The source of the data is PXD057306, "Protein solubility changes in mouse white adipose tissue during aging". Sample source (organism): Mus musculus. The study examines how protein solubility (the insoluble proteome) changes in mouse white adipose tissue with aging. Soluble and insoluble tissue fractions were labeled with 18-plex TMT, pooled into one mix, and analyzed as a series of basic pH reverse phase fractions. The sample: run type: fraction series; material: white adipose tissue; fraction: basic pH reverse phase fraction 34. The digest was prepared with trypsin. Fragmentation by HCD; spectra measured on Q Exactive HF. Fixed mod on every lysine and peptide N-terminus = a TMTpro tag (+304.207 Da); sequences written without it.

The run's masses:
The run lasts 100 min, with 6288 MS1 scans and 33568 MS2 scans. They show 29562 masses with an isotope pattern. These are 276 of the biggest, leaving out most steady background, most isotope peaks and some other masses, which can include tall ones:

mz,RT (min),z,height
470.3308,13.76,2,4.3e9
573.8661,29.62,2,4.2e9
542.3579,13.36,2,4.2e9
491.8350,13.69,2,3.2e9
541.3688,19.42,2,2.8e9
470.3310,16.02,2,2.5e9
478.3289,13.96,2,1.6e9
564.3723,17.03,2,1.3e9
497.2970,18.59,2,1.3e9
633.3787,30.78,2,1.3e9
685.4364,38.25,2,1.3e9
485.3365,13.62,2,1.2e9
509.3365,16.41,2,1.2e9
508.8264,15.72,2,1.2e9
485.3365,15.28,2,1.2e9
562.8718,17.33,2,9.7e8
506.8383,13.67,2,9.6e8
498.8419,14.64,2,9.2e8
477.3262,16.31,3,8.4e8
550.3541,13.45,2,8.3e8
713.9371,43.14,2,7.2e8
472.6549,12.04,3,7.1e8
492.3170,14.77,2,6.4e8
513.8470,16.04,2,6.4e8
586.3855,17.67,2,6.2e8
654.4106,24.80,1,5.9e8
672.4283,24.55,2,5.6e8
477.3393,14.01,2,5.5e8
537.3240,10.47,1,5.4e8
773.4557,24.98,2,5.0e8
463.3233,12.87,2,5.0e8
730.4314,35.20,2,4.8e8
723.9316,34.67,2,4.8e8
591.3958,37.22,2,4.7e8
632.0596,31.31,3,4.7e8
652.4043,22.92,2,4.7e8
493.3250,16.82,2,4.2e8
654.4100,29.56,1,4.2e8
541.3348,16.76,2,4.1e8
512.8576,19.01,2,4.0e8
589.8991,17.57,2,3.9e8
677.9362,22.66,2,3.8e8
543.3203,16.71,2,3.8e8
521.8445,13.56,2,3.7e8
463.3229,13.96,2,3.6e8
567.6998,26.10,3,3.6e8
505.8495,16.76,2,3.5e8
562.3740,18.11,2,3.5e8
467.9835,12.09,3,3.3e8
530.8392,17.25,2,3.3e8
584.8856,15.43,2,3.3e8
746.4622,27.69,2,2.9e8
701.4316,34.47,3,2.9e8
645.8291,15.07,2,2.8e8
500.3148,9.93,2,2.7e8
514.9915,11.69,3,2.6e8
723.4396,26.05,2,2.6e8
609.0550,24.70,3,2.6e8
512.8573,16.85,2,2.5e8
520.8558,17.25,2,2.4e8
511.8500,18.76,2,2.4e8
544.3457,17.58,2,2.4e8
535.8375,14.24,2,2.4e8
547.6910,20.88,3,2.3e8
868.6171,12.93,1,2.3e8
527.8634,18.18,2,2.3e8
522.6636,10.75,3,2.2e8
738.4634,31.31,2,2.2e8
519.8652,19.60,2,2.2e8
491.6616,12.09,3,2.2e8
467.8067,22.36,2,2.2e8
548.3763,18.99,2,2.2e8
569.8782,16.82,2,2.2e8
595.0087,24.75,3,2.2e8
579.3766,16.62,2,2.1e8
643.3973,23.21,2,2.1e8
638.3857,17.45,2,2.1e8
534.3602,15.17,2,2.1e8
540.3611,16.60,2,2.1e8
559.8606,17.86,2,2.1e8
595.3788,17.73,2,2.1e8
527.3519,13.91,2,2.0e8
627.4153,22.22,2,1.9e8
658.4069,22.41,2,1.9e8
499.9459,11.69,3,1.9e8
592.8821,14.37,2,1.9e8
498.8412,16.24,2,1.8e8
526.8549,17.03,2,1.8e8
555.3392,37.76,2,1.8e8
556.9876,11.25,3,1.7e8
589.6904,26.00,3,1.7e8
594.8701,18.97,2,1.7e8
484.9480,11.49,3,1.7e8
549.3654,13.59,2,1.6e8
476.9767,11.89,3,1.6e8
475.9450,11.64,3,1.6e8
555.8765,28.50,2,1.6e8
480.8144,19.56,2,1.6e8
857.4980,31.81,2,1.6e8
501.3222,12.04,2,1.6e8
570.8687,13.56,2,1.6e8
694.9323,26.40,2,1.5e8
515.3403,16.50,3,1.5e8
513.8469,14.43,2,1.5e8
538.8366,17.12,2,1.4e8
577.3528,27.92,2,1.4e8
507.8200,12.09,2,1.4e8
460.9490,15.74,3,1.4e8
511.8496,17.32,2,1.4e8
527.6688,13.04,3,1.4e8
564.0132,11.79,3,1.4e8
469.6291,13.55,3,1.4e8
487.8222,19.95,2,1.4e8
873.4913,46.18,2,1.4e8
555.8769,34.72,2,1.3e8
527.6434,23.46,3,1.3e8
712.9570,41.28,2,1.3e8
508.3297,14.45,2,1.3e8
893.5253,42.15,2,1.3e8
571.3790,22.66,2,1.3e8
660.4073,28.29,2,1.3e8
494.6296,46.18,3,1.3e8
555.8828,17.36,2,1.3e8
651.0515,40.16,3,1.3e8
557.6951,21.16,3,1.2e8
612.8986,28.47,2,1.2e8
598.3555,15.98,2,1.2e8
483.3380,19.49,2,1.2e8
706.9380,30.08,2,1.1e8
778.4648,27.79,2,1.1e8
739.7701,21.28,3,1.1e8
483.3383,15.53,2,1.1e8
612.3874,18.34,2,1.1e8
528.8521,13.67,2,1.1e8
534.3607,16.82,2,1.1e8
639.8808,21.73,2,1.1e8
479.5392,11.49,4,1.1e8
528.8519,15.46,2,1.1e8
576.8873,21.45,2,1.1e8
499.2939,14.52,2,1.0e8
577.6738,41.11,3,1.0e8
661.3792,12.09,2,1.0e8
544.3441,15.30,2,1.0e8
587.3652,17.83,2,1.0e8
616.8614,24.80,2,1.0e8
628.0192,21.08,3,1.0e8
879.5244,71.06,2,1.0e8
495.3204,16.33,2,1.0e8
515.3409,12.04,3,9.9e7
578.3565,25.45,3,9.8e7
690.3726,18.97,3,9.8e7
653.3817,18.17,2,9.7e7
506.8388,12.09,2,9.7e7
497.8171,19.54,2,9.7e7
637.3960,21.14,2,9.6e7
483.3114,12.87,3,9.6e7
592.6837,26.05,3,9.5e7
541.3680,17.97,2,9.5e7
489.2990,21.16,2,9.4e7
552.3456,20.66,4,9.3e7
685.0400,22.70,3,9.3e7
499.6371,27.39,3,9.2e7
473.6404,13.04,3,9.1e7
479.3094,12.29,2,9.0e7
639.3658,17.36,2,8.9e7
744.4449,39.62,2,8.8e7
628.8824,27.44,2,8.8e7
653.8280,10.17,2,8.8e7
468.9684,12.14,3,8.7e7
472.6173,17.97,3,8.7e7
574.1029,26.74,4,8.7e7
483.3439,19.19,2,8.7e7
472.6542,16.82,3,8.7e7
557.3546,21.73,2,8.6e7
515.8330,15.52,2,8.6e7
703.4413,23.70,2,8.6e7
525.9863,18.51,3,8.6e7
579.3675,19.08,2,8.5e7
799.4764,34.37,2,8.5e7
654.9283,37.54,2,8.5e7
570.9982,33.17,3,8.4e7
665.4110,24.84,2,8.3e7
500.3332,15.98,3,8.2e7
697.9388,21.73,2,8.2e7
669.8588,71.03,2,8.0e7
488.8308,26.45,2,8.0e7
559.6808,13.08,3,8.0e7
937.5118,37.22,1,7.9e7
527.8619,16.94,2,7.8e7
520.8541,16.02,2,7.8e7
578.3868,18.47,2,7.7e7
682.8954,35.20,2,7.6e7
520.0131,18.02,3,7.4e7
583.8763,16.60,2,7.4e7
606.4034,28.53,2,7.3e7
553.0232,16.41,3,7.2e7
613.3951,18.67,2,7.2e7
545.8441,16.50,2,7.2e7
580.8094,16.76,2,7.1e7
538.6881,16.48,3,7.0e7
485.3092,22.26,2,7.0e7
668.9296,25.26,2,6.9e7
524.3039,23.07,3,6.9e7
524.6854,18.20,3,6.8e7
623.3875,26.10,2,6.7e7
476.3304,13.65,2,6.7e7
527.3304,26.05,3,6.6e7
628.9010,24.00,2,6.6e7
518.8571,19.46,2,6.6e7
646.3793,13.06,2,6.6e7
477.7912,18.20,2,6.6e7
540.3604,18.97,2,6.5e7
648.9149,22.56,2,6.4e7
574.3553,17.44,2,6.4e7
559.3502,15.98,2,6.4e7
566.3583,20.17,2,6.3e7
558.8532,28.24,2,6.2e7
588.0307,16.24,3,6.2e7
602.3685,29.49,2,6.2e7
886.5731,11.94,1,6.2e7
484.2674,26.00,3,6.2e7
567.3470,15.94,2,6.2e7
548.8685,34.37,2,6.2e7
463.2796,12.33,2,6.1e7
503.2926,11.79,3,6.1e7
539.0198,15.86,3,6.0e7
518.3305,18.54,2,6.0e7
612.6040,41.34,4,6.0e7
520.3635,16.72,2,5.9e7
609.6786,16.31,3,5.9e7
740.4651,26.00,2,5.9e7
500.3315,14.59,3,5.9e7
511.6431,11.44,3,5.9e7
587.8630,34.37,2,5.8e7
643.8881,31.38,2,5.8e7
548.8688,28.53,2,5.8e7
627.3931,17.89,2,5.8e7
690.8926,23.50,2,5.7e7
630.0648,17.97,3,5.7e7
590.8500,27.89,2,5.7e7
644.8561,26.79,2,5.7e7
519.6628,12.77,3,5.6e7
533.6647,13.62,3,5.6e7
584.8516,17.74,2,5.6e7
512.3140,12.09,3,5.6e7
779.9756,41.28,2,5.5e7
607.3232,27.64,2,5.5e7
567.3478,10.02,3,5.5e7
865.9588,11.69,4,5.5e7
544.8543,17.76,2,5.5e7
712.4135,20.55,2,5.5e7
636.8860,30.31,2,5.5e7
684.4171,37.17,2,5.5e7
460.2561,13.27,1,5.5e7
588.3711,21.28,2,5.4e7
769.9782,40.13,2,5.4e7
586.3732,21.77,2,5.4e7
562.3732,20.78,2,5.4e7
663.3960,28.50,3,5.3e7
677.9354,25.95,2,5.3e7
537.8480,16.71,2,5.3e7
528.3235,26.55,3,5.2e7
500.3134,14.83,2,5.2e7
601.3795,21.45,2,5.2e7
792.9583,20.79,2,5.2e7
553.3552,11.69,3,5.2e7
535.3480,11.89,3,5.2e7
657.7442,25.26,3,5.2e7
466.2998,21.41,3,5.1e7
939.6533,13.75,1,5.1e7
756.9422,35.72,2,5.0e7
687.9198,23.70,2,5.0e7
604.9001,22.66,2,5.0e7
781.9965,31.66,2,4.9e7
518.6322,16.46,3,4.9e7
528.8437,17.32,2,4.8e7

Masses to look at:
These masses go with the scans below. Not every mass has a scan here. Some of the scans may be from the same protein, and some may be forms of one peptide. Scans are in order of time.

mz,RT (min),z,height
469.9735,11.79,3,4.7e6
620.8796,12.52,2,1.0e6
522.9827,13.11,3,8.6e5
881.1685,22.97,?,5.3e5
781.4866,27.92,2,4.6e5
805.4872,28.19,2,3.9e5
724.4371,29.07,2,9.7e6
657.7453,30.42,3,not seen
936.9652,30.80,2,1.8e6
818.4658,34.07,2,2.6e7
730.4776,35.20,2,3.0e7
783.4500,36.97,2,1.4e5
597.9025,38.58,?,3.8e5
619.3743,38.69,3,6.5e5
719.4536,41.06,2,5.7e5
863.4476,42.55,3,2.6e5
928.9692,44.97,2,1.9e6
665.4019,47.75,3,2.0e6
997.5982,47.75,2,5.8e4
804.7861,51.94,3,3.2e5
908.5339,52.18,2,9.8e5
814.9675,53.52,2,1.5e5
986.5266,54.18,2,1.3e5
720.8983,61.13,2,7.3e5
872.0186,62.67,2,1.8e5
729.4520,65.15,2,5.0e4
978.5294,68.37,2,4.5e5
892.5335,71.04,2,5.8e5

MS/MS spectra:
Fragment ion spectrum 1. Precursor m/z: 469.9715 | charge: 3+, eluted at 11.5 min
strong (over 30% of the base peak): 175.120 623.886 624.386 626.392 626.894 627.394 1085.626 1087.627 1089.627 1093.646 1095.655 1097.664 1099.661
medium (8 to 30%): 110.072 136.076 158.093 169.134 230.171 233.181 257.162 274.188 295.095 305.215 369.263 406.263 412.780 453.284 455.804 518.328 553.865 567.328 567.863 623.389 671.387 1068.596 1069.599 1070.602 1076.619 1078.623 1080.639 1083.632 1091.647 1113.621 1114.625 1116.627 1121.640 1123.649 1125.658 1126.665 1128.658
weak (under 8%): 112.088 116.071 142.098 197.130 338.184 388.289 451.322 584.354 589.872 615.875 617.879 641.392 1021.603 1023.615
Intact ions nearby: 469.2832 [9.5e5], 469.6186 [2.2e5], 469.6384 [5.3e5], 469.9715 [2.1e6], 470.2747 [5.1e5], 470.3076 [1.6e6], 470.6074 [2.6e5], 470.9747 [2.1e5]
Annotated peaks:
175.120 y1
274.188 y2
584.354 y5
671.387 y6
369.263 b1 2+
412.780 b2 2+
518.328 b4 2+
567.863 b5 2+
158.093 y1-NH3
257.162 y2-NH3
453.284 y4-NH3
567.328 y5-NH3
112.088 immonium R-NH3
305.215 tag ion
First choice: KSNPVVR (confidence 98%)

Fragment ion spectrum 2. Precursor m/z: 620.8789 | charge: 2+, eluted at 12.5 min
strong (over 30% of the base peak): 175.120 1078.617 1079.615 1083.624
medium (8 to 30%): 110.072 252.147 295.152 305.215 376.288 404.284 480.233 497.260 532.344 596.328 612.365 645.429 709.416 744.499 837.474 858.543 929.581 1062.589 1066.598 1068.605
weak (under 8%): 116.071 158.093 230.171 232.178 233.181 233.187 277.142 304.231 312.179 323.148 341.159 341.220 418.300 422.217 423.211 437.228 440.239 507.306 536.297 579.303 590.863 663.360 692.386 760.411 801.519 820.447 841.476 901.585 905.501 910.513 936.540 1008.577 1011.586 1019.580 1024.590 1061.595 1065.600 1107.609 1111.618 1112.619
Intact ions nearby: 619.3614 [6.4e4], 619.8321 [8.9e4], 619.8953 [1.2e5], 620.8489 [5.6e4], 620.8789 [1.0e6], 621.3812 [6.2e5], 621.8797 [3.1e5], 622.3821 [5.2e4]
Annotated peaks:
175.120 y1
312.179 y2
440.239 y4
497.260 y5
596.328 y6
709.416 y7
837.474 y8
404.284 b1
532.344 b2
645.429 b3
744.499 b4
801.519 b5
858.543 b6
929.581 b7
158.093 y1-NH3
295.152 y2-NH3
423.211 y4-NH3
480.233 y5-NH3
579.303 y6-NH3
692.386 y7-NH3
820.447 y8-NH3
376.288 a1
901.585 a7
612.365 precursor-NH3 2+
323.148 int GGAH
341.220 int QLV
110.072 immonium H
305.215 tag ion
First choice: VQLVGGAHR (confidence 99%)

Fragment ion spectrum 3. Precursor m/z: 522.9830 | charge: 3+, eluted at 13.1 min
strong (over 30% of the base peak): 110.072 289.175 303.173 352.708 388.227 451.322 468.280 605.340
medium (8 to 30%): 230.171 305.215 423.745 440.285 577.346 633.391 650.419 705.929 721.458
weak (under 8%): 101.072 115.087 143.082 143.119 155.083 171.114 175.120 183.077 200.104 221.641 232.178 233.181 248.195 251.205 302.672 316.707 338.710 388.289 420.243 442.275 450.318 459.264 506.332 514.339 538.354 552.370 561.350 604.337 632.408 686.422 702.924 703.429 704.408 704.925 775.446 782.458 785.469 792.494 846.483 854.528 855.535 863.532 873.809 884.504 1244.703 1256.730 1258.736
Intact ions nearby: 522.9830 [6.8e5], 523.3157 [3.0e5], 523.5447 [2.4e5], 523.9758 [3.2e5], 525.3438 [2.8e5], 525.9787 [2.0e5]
Annotated peaks:
451.322 y1
650.419 y3
721.458 y4
792.494 y5
863.532 y6
468.280 b1
605.340 b2
303.173 b2 2+
704.408 b3
352.708 b3 2+
775.446 b4
388.227 b4 2+
846.483 b5
423.745 b5 2+
459.264 b6 2+
632.408 y3-H2O
633.391 y3-NH3
440.285 a1
577.346 a2
115.087 int AA-CO
143.082 int AA
143.119 int VA-CO
171.114 int VA
200.104 int AQ
101.072 immonium Q
110.072 immonium H
305.215 tag ion
First choice: YHVAAAQAK (confidence 99%)

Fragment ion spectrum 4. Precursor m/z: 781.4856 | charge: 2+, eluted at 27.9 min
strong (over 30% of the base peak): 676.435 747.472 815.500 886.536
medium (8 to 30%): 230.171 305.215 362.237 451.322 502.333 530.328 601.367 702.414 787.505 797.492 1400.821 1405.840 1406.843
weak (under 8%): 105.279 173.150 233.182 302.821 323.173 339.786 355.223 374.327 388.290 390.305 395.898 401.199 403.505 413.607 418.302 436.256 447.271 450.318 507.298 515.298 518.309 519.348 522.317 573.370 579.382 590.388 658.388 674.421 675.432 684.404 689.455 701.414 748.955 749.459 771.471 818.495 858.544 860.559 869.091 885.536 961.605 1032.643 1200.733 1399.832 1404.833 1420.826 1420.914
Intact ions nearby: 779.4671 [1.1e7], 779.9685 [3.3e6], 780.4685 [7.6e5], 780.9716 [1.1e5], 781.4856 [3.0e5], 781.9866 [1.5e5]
Annotated peaks:
451.322 y1
579.382 y2
676.435 y3
747.472 y4
860.559 y5
961.605 y6
1032.643 y7
1200.733 y9
362.237 b1
530.328 b3
601.367 b4
702.414 b5
815.500 b6
886.536 b7
684.404 b5-H2O
797.492 b6-H2O
502.333 a3
573.370 a4
674.421 a5
787.505 a6
858.544 a7
305.215 tag ion
First choice: GPAATLAPQK (confidence 99%)

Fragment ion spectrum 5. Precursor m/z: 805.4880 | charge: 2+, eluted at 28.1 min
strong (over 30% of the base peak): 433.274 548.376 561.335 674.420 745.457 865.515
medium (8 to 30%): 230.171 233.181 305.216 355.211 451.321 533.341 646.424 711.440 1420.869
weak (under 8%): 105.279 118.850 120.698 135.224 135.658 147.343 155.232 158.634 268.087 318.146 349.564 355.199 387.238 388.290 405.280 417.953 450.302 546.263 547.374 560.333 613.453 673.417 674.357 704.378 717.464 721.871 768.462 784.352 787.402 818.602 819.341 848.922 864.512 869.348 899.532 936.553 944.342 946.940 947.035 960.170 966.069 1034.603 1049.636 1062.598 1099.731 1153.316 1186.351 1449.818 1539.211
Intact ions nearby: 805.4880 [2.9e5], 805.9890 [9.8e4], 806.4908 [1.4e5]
Annotated peaks:
451.321 y1
548.376 y2
711.440 y3
768.462 y4
865.515 y5
936.553 y6
1049.636 y7
433.274 b1
561.335 b2
674.420 b3
745.457 b4
899.532 b6
1062.598 b7
405.280 a1
533.341 a2
646.424 a3
717.464 a4
1034.603 a7
318.146 int PGY
305.216 tag ion
First choice: QQLAPGYPK (confidence 99%)

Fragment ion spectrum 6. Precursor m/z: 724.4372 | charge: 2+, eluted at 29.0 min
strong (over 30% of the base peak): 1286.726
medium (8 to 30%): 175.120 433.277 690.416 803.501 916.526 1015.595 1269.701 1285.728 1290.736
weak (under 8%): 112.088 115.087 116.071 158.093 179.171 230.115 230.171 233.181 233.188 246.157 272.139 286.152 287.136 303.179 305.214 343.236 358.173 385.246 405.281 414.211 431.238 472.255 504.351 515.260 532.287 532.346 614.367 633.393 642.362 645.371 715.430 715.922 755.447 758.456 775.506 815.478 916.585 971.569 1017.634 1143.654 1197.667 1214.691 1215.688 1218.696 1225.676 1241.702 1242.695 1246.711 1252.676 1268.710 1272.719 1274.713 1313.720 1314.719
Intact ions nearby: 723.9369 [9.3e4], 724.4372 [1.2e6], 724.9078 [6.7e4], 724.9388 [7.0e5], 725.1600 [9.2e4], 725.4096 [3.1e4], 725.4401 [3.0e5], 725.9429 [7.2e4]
Annotated peaks:
175.120 y1
246.157 y2
303.179 y3
431.238 y4
532.287 y5
645.371 y6
758.456 y7
815.478 y8
916.526 y9
1015.595 y10
433.277 b1
532.346 b2
633.393 b3
690.416 b4
803.501 b5
916.585 b6
1017.634 b7
158.093 y1-NH3
286.152 y3-NH3
414.211 y4-NH3
515.260 y5-NH3
405.281 a1
504.351 a2
775.506 a5
715.430 precursor-H2O 2+
715.922 precursor-NH3 2+
287.136 int TQG
358.173 int TQGA
385.246 int TGII
112.088 immonium R-NH3
305.214 tag ion
First choice: QVTGIITQGAR (confidence 99%)

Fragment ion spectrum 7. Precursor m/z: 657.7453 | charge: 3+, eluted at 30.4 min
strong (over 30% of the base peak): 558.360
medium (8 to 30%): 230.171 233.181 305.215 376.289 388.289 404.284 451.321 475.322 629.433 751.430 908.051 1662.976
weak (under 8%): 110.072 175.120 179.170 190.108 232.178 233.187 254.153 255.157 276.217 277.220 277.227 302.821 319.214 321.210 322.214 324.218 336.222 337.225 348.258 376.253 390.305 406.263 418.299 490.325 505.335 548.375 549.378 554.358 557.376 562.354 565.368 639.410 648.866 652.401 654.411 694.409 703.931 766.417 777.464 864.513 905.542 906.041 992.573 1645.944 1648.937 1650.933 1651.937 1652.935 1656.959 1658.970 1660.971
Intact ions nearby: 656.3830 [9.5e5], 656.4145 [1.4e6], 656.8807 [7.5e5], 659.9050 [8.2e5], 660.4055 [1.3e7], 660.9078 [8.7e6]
Annotated peaks:
451.321 y1
565.368 y2
694.409 y3
751.430 y4
864.513 y5
992.573 y6
777.464 y8 2+
418.299 b1
490.325 b3 2+
554.358 b4 2+
639.410 b6 2+
703.931 b7 2+
390.305 a1
305.215 tag ion
First choice: IKEQIGENK (confidence 99%)

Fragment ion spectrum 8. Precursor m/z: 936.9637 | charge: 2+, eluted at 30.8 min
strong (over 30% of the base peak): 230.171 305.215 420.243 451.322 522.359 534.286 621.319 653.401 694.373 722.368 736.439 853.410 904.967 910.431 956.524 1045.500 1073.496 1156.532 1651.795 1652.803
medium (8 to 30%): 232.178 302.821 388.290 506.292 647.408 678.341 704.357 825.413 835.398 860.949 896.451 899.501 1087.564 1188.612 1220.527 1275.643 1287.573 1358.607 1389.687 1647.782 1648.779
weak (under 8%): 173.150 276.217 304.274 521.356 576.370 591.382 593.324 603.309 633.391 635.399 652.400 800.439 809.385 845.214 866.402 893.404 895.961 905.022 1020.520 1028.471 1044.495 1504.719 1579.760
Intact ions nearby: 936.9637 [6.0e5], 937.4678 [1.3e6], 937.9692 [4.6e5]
Annotated peaks:
451.322 y1
522.359 y2
653.401 y3
800.439 y4
1020.520 y6
420.243 b1
534.286 b2
621.319 b3
722.368 b4
853.410 b5
910.431 b6
1073.496 b7
1220.527 b8
736.439 y4-CH4SO
899.501 y5-CH4SO
956.524 y6-CH4SO
1087.564 y7-CH4SO
1188.612 y8-CH4SO
1275.643 y9-CH4SO
1389.687 y10-CH4SO
603.309 b3-H2O
704.357 b4-H2O
835.398 b5-H2O
893.404 b6-NH3
1156.532 b8-CH4SO
1287.573 b9-CH4SO
1358.607 b10-CH4SO
506.292 a2
593.324 a3
694.373 a4
825.413 a5
1045.500 a7
904.967 precursor-CH4SO 2+
305.215 tag ion
First choice: DNSTMGYM[Oxidation]MAK (confidence 99%)

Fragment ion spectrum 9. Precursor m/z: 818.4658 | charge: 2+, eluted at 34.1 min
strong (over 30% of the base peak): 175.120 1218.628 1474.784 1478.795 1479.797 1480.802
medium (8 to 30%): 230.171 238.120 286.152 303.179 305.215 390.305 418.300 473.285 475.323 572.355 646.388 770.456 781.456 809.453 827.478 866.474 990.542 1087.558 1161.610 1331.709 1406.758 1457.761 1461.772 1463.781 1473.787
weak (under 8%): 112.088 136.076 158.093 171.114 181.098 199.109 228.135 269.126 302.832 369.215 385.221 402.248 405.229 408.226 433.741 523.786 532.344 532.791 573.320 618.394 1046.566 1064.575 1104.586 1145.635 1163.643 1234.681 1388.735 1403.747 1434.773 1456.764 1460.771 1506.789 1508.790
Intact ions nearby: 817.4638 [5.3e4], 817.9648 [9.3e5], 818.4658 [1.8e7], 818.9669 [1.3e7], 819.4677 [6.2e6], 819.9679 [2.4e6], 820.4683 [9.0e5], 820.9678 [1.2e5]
Annotated peaks:
175.120 y1
303.179 y2
402.248 y3
473.285 y4
572.355 y5
770.456 y7
827.478 y8
990.542 y9
1104.586 y10
1161.610 y11
1218.628 y12
418.300 b1
475.323 b2
532.344 b3
646.388 b4
809.453 b5
866.474 b6
1064.575 b8
1163.643 b9
1234.681 b10
158.093 y1-NH3
286.152 y2-NH3
385.221 y3-NH3
1087.558 y10-NH3
1046.566 b8-H2O
1145.635 b9-H2O
390.305 a1
618.394 a4
781.456 a5
369.215 int PTVA
112.088 immonium R-NH3
136.076 immonium Y
305.215 tag ion
First choice: LGGNYGPTVAVQR (confidence 99%)

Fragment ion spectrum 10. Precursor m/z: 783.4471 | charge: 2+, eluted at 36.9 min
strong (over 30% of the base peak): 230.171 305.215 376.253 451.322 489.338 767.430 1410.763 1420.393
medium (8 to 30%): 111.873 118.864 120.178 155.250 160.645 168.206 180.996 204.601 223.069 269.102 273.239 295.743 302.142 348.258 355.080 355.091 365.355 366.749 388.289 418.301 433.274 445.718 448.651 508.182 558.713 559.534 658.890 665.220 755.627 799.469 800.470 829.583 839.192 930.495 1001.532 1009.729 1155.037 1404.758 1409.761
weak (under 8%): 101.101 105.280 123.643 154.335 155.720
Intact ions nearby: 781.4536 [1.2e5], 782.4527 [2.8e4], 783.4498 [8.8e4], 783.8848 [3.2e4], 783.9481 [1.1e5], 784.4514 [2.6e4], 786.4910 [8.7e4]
Annotated peaks:
451.322 y1
799.469 y4
376.253 b1
489.338 b2
767.430 b4
930.495 b5
1001.532 b6
348.258 a1
305.215 tag ion
First choice: AIYDYANK (confidence 99%)

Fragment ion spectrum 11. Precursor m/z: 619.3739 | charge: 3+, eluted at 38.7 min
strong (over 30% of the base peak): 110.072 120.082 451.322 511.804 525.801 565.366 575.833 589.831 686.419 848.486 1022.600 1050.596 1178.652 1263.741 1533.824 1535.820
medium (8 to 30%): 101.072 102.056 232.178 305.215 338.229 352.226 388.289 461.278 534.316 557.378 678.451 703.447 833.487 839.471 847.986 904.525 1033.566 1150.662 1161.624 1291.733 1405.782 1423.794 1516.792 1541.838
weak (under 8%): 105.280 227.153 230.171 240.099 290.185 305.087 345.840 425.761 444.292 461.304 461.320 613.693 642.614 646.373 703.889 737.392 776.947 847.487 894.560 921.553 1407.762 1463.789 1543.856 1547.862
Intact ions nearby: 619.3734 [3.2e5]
Annotated peaks:
451.322 y1
565.366 y2
678.451 y3
461.320 b1
703.447 b3
352.226 b3 2+
425.761 b4 2+
921.553 b5
461.278 b5 2+
1050.596 b6
525.801 b6 2+
1178.652 b7
589.831 b7 2+
1291.733 b8
646.373 b8 2+
1405.782 b9
557.378 b2-NH3
686.419 b3-NH3
833.487 b4-NH3
904.525 b5-NH3
1033.566 b6-NH3
1161.624 b7-NH3
1022.600 a6
1150.662 a7
1263.741 a8
613.693 precursor-NH3 3+
101.072 immonium Q
102.056 immonium E
120.082 immonium F
305.215 tag ion
First choice: RIEFAEQINK (confidence 99%)

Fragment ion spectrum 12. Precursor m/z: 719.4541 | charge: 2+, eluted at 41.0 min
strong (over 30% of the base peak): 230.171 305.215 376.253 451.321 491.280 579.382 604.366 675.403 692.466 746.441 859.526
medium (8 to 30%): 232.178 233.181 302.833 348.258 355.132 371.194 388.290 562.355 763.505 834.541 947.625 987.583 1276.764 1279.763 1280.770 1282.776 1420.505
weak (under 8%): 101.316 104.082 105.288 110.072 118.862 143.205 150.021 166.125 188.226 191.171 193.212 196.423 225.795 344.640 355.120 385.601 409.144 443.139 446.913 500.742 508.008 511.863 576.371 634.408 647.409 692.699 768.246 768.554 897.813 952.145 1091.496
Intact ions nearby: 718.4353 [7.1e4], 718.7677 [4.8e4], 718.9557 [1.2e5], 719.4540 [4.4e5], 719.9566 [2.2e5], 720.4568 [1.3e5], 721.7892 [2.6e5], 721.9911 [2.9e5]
Annotated peaks:
451.321 y1
579.382 y2
692.466 y3
763.505 y4
834.541 y5
947.625 y6
376.253 b1
491.280 b2
604.366 b3
675.403 b4
746.441 b5
859.526 b6
987.583 b7
562.355 y2-NH3
348.258 a1
576.371 a3
647.409 a4
371.194 int DLAA
305.215 tag ion
First choice: ADLAALQK (confidence 99%)

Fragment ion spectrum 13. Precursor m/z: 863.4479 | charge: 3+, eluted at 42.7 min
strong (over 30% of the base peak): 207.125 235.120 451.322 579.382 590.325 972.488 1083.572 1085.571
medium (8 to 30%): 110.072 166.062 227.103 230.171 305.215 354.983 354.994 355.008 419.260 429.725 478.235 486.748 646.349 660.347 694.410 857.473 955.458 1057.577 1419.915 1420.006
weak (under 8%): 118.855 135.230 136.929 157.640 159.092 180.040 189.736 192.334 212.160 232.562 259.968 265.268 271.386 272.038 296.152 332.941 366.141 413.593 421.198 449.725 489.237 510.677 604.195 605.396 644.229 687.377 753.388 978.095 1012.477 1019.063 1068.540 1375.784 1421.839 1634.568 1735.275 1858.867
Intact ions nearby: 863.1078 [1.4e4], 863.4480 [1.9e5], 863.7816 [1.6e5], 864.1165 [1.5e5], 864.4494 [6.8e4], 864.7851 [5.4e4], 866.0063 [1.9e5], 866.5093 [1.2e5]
Annotated peaks:
451.322 y1
579.382 y2
694.410 y3
857.473 y4
1083.572 y6
419.260 b1
590.325 b3
687.377 b4
972.488 b8
1085.571 b9
660.347 b11 2+
753.388 b12 2+
955.458 b8-NH3
1068.540 b9-NH3
1057.577 a9
207.125 int PH-CO
227.103 int PE
235.120 int PH
421.198 int PHW
110.072 immonium H
159.092 immonium W
305.215 tag ion
First choice: NGNPNGGGLPHWPEYDQK (confidence 99%)

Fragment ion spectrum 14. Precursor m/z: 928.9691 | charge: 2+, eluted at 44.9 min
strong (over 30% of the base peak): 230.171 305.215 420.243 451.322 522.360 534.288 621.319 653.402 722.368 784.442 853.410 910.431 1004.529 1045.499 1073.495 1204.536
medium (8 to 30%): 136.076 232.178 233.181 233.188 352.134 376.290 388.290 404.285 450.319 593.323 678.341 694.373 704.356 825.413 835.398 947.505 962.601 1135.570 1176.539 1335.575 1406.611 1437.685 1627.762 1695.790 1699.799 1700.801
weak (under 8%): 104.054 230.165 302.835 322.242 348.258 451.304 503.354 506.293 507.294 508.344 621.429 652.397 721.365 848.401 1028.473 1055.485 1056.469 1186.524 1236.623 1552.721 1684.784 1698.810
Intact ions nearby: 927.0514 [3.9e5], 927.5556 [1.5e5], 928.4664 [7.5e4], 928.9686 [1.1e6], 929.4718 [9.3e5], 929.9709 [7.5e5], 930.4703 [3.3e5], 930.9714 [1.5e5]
Against scan 8, the neutral mass is about 15.99 Da lighter. The peaks in common include scan 8's b3, b4, b5, b6, b7, y1, y2 and y3. Shifted by that mass: that scan's b8 to 1204.536, y4 to 784.442, y6 to 1004.529.
Annotated peaks:
451.322 y1
522.360 y2
653.402 y3
784.442 y4
947.505 y5
1004.529 y6
1135.570 y7
1236.623 y8
1437.685 y10
420.243 b1
534.288 b2
621.319 b3
722.368 b4
853.410 b5
910.431 b6
1073.495 b7
1204.536 b8
1335.575 b9
1406.611 b10
704.356 b4-H2O
835.398 b5-H2O
1055.485 b7-H2O
1056.469 b7-NH3
1186.524 b8-H2O
506.293 a2
593.323 a3
694.373 a4
825.413 a5
1045.499 a7
1176.539 a8
352.134 int MGY
104.054 immonium M
136.076 immonium Y
305.215 tag ion
First choice: DNSTMGYMMAK (confidence 99%)

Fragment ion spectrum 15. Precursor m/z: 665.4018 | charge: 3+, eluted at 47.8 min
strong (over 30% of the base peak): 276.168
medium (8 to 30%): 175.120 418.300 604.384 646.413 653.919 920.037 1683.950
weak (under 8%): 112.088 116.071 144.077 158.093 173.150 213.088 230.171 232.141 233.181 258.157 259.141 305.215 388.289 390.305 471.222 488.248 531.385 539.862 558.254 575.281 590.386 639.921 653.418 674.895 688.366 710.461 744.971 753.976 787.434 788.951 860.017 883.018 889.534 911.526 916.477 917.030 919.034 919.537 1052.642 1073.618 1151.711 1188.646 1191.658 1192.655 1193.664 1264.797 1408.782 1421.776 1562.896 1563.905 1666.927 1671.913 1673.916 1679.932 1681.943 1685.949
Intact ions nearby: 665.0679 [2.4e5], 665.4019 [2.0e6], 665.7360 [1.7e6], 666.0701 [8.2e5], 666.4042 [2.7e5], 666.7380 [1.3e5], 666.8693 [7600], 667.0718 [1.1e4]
Annotated peaks:
175.120 y1
276.168 y2
488.248 y4
575.281 y5
688.366 y6
787.434 y7
916.477 y8
674.895 y9 2+
788.951 y11 2+
418.300 b1
531.385 b2
646.413 b3
539.862 b4 2+
604.384 b5 2+
653.919 b6 2+
710.461 b7 2+
753.976 b8 2+
860.017 b10 2+
158.093 y1-NH3
258.157 y2-H2O
259.141 y2-NH3
471.222 y4-NH3
558.254 y5-NH3
744.971 b8-H2O 2+
390.305 a1
213.088 int PD
112.088 immonium R-NH3
305.215 tag ion
First choice: LIDKEVISPDTR (confidence 99%)

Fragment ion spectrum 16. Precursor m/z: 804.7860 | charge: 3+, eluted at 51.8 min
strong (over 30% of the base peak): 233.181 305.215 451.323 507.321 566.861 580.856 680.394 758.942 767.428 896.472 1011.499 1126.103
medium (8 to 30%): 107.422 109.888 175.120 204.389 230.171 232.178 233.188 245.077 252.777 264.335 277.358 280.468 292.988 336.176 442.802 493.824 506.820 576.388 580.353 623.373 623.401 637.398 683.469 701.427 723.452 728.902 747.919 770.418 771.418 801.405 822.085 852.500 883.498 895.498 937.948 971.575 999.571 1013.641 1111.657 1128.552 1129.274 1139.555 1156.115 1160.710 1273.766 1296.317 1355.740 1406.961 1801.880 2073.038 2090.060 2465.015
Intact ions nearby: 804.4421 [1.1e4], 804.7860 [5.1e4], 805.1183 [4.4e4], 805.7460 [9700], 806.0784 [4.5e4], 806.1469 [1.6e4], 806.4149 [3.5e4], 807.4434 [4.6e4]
Annotated peaks:
451.323 y1
623.373 y3
680.394 y4
767.428 y5
896.472 y6
1011.499 y7
1139.555 y8
442.802 b2 2+
1013.641 b3
507.321 b3 2+
1160.710 b4
580.856 b4 2+
637.398 b5 2+
701.427 b6 2+
758.942 b7 2+
895.498 b10 2+
245.077 int DE
305.215 tag ion
First choice: KFEFIQDESGGDK (confidence 99%)

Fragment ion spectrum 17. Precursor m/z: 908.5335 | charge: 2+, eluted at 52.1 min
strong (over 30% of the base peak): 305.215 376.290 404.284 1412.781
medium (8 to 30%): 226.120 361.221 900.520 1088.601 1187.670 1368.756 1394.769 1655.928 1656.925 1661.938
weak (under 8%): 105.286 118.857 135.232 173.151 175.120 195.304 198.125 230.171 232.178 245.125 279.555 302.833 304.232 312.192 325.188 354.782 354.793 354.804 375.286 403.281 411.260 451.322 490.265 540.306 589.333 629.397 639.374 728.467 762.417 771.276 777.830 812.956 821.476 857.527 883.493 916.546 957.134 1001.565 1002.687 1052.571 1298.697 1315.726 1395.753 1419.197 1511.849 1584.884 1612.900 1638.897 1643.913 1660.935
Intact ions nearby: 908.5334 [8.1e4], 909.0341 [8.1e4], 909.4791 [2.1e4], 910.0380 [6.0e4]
Annotated peaks:
175.120 y1
361.221 y3
490.265 y4
589.333 y5
900.520 y8
1001.565 y9
1088.601 y10
1187.670 y11
1315.726 y12
1412.781 y13
404.284 b1
629.397 b3
728.467 b4
916.546 b6
245.125 y2-NH3
883.493 y8-NH3
1298.697 y12-NH3
1394.769 y13-H2O
1395.753 y13-NH3
376.290 a1
198.125 int PQ-CO
226.120 int PQ
312.192 int PTL
325.188 int PQV
411.260 int PTLV
540.306 int PTLVE
639.374 int PTLVEV
305.215 tag ion
First choice: VPQVSTPTLVEVSR (confidence 99%)

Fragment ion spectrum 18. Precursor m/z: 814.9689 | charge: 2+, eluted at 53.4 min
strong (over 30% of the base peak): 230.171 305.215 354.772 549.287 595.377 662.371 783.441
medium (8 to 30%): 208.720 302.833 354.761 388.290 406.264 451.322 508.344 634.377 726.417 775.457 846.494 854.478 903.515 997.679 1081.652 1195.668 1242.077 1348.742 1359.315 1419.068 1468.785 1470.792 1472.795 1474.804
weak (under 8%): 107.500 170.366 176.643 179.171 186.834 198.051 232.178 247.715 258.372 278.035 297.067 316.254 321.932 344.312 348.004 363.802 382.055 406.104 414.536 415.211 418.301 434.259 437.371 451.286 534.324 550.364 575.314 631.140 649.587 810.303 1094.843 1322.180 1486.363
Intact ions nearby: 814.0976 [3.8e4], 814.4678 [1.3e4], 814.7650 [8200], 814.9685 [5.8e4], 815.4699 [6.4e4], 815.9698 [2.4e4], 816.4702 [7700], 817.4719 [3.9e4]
Annotated peaks:
451.322 y1
508.344 y2
595.377 y3
726.417 y4
783.441 y5
854.478 y6
1195.668 y9
434.259 b1
549.287 b2
662.371 b3
775.457 b4
846.494 b5
903.515 b6
406.264 a1
634.377 a3
305.215 tag ion
First choice: EDILAGMSGK (confidence 99%)

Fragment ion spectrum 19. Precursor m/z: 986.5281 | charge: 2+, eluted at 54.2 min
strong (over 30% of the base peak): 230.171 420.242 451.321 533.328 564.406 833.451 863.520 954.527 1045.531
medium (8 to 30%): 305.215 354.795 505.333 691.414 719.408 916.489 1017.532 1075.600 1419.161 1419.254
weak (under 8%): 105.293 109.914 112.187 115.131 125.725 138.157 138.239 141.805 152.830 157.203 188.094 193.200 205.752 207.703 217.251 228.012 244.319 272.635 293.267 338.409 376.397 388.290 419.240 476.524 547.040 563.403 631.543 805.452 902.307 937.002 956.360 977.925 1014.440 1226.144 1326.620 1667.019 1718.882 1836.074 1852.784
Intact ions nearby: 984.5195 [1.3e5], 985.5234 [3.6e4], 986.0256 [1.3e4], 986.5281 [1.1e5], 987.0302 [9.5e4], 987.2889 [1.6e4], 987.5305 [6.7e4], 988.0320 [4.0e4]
Annotated peaks:
451.321 y1
564.406 y2
863.520 y5
420.242 b1
533.328 b2
719.408 b3
833.451 b4
1075.600 y7-CH4SO
916.489 b5-CH4SO
1045.531 b6-CH4SO
505.333 a2
691.414 a3
805.452 a4
954.527 precursor-CH4SO 2+
305.215 tag ion
First choice: DIWNM[Oxidation]EPSDLK (confidence 99%)

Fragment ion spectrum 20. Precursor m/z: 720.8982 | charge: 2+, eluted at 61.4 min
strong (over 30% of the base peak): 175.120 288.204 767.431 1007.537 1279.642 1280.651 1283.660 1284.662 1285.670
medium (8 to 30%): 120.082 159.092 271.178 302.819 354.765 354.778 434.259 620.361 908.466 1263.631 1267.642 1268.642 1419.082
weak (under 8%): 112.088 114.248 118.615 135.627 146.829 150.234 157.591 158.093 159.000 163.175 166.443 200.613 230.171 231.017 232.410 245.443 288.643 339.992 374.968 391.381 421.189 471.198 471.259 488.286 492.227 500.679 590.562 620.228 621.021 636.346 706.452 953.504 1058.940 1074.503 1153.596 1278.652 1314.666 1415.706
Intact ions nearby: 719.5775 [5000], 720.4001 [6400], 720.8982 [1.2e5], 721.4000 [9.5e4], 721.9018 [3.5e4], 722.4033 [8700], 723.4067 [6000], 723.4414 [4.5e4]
Annotated peaks:
175.120 y1
288.204 y2
488.286 y4
908.466 y7
1007.537 y8
434.259 b1
620.361 b3
767.431 b4
953.504 b5
1153.596 b7
158.093 y1-NH3
271.178 y2-NH3
471.259 y4-NH3
421.189 int SFW
492.227 int SFWA
112.088 immonium R-NH3
120.082 immonium F
159.092 immonium W
First choice: EVSFWAELR (confidence 99%)

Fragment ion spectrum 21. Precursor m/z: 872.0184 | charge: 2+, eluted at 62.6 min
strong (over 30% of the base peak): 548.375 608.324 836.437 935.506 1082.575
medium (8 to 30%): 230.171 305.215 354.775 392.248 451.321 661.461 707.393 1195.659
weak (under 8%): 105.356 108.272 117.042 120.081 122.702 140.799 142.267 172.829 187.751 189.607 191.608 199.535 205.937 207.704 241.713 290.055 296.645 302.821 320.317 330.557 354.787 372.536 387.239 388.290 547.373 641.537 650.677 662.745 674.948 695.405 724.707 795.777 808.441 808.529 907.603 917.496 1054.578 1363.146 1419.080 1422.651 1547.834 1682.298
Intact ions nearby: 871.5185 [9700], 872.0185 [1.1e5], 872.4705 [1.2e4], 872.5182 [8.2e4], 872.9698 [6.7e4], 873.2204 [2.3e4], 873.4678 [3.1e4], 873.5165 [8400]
Annotated peaks:
451.321 y1
548.375 y2
661.461 y3
808.529 y4
907.603 y5
392.248 b1
608.324 b3
707.393 b4
836.437 b5
935.506 b6
1082.575 b7
1195.659 b8
917.496 b6-H2O
808.441 a5
1054.578 a7
120.081 immonium F
305.215 tag ion
First choice: STDVEVFLPK (confidence 99%)

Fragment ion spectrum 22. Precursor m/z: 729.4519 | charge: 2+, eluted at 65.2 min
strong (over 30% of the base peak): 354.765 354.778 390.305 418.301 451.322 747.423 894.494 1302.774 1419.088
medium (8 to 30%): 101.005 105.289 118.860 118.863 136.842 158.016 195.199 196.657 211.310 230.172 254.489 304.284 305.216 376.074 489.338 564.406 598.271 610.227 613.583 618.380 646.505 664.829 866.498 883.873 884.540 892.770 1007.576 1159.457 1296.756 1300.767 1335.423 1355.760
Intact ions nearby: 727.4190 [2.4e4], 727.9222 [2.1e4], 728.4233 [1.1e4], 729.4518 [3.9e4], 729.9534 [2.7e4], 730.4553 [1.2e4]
Annotated peaks:
451.322 y1
564.406 y2
418.301 b1
489.338 b2
618.380 b3
747.423 b4
894.494 b5
1007.576 b6
390.305 a1
866.498 a5
305.216 tag ion
First choice: LAEEFLK (confidence 95%)

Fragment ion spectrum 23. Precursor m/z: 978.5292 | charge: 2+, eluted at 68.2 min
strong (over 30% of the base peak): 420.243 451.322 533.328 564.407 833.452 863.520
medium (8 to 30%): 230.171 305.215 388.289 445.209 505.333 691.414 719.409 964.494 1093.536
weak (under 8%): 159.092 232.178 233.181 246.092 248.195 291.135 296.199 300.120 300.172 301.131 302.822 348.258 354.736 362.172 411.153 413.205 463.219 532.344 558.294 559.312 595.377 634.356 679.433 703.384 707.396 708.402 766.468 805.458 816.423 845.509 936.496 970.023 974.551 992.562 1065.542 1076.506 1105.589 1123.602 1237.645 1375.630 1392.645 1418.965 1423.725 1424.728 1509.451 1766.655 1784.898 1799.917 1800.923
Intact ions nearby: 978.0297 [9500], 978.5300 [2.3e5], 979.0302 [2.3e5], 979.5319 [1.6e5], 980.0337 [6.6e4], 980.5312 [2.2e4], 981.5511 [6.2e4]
Compared with scan 19, the neutral mass is about 16.00 Da lighter. The peaks in common include scan 19's b1, b2, b3, b4, y1, y2 and y5.
Annotated peaks:
451.322 y1
564.407 y2
679.433 y3
766.468 y4
863.520 y5
992.562 y6
1123.602 y7
1237.645 y8
1423.725 y9
420.243 b1
533.328 b2
719.409 b3
833.452 b4
964.494 b5
1093.536 b6
1392.645 b9
845.509 y5-H2O
974.551 y6-H2O
1105.589 y7-H2O
816.423 b4-NH3
1076.506 b6-NH3
1375.630 b9-NH3
505.333 a2
691.414 a3
805.458 a4
936.496 a5
1065.542 a6
970.023 precursor-NH3 2+
246.092 int NM
300.120 int PSD
300.172 int IW
301.131 int WN
413.205 int PSDL
159.092 immonium W
305.215 tag ion
1424.728 y9 isotope
First choice: DIWNMEPSDLK (confidence 99%)

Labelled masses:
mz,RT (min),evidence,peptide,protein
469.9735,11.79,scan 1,KSNPVVR,Cyb5r3
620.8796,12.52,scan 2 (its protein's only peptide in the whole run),VQLVGGAHR,Cd5l (rests on one peptide)
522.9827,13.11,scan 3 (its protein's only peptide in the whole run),YHVAAAQAK,Cc2d1a (rests on one peptide)
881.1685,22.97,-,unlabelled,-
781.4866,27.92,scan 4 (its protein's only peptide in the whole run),GPAATLAPQK,Wars2 (rests on one peptide)
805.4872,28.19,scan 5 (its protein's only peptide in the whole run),QQLAPGYPK,Tcof1 (rests on one peptide)
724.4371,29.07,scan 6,QVTGIITQGAR,Mfge8
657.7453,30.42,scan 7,IKEQIGENK,Dst
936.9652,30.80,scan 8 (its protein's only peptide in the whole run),DNSTMGYM[Oxidation]MAK,Hsp90ab1 (rests on one peptide)
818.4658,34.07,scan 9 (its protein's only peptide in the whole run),LGGNYGPTVAVQR,Bcat2 (rests on one peptide)
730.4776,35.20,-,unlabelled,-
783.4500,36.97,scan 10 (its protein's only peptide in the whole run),AIYDYANK,Apob (rests on one peptide)
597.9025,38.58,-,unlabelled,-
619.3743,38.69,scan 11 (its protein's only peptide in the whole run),RIEFAEQINK,Pnn (rests on one peptide)
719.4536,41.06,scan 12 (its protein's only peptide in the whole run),ADLAALQK,Uaca (rests on one peptide)
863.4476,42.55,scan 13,NGNPNGGGLPHWPEYDQK,Ces1d
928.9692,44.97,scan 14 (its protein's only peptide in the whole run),DNSTMGYMMAK,Hsp90ab1 (rests on one peptide)
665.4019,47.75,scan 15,LIDKEVISPDTR,Cyb5r3
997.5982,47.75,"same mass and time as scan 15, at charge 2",LIDKEVISPDTR,Cyb5r3
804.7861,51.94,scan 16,KFEFIQDESGGDK,Mfge8
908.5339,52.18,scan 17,VPQVSTPTLVEVSR,"ALB of Bos taurus, a contaminant"
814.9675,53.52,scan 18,EDILAGMSGK,Top2b
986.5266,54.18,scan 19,DIWNM[Oxidation]EPSDLK,Pygl
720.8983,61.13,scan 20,EVSFWAELR,Ces1d
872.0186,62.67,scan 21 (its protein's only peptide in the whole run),STDVEVFLPK,Serpinb9 (rests on one peptide)
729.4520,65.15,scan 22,LAEEFLK,Dst
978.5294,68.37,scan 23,DIWNMEPSDLK,Pygl
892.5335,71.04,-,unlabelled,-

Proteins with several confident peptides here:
- Scans 1 and 15: 2 peptides of NADH-cytochrome b5 reductase 3 (Cyb5r3, Q9DCN2). These scans cover residues 47-58 and 164-170 of its 301 residues.
- Scans 6 and 16: 2 peptides of Lactadherin (Mfge8, P21956). These scans cover residues 246-258 and 376-386 of its 463 residues.
- Scans 7 and 22: 2 peptides of Dystonin (Dst, Q91ZU6). These scans cover residues 3381-3387 and 5903-5911 of its 7393 residues.
- Scans 13 and 20: 2 peptides of Carboxylesterase 1D (Ces1d, Q8VCT4). These scans cover residues 504-521 and 541-549 of its 565 residues.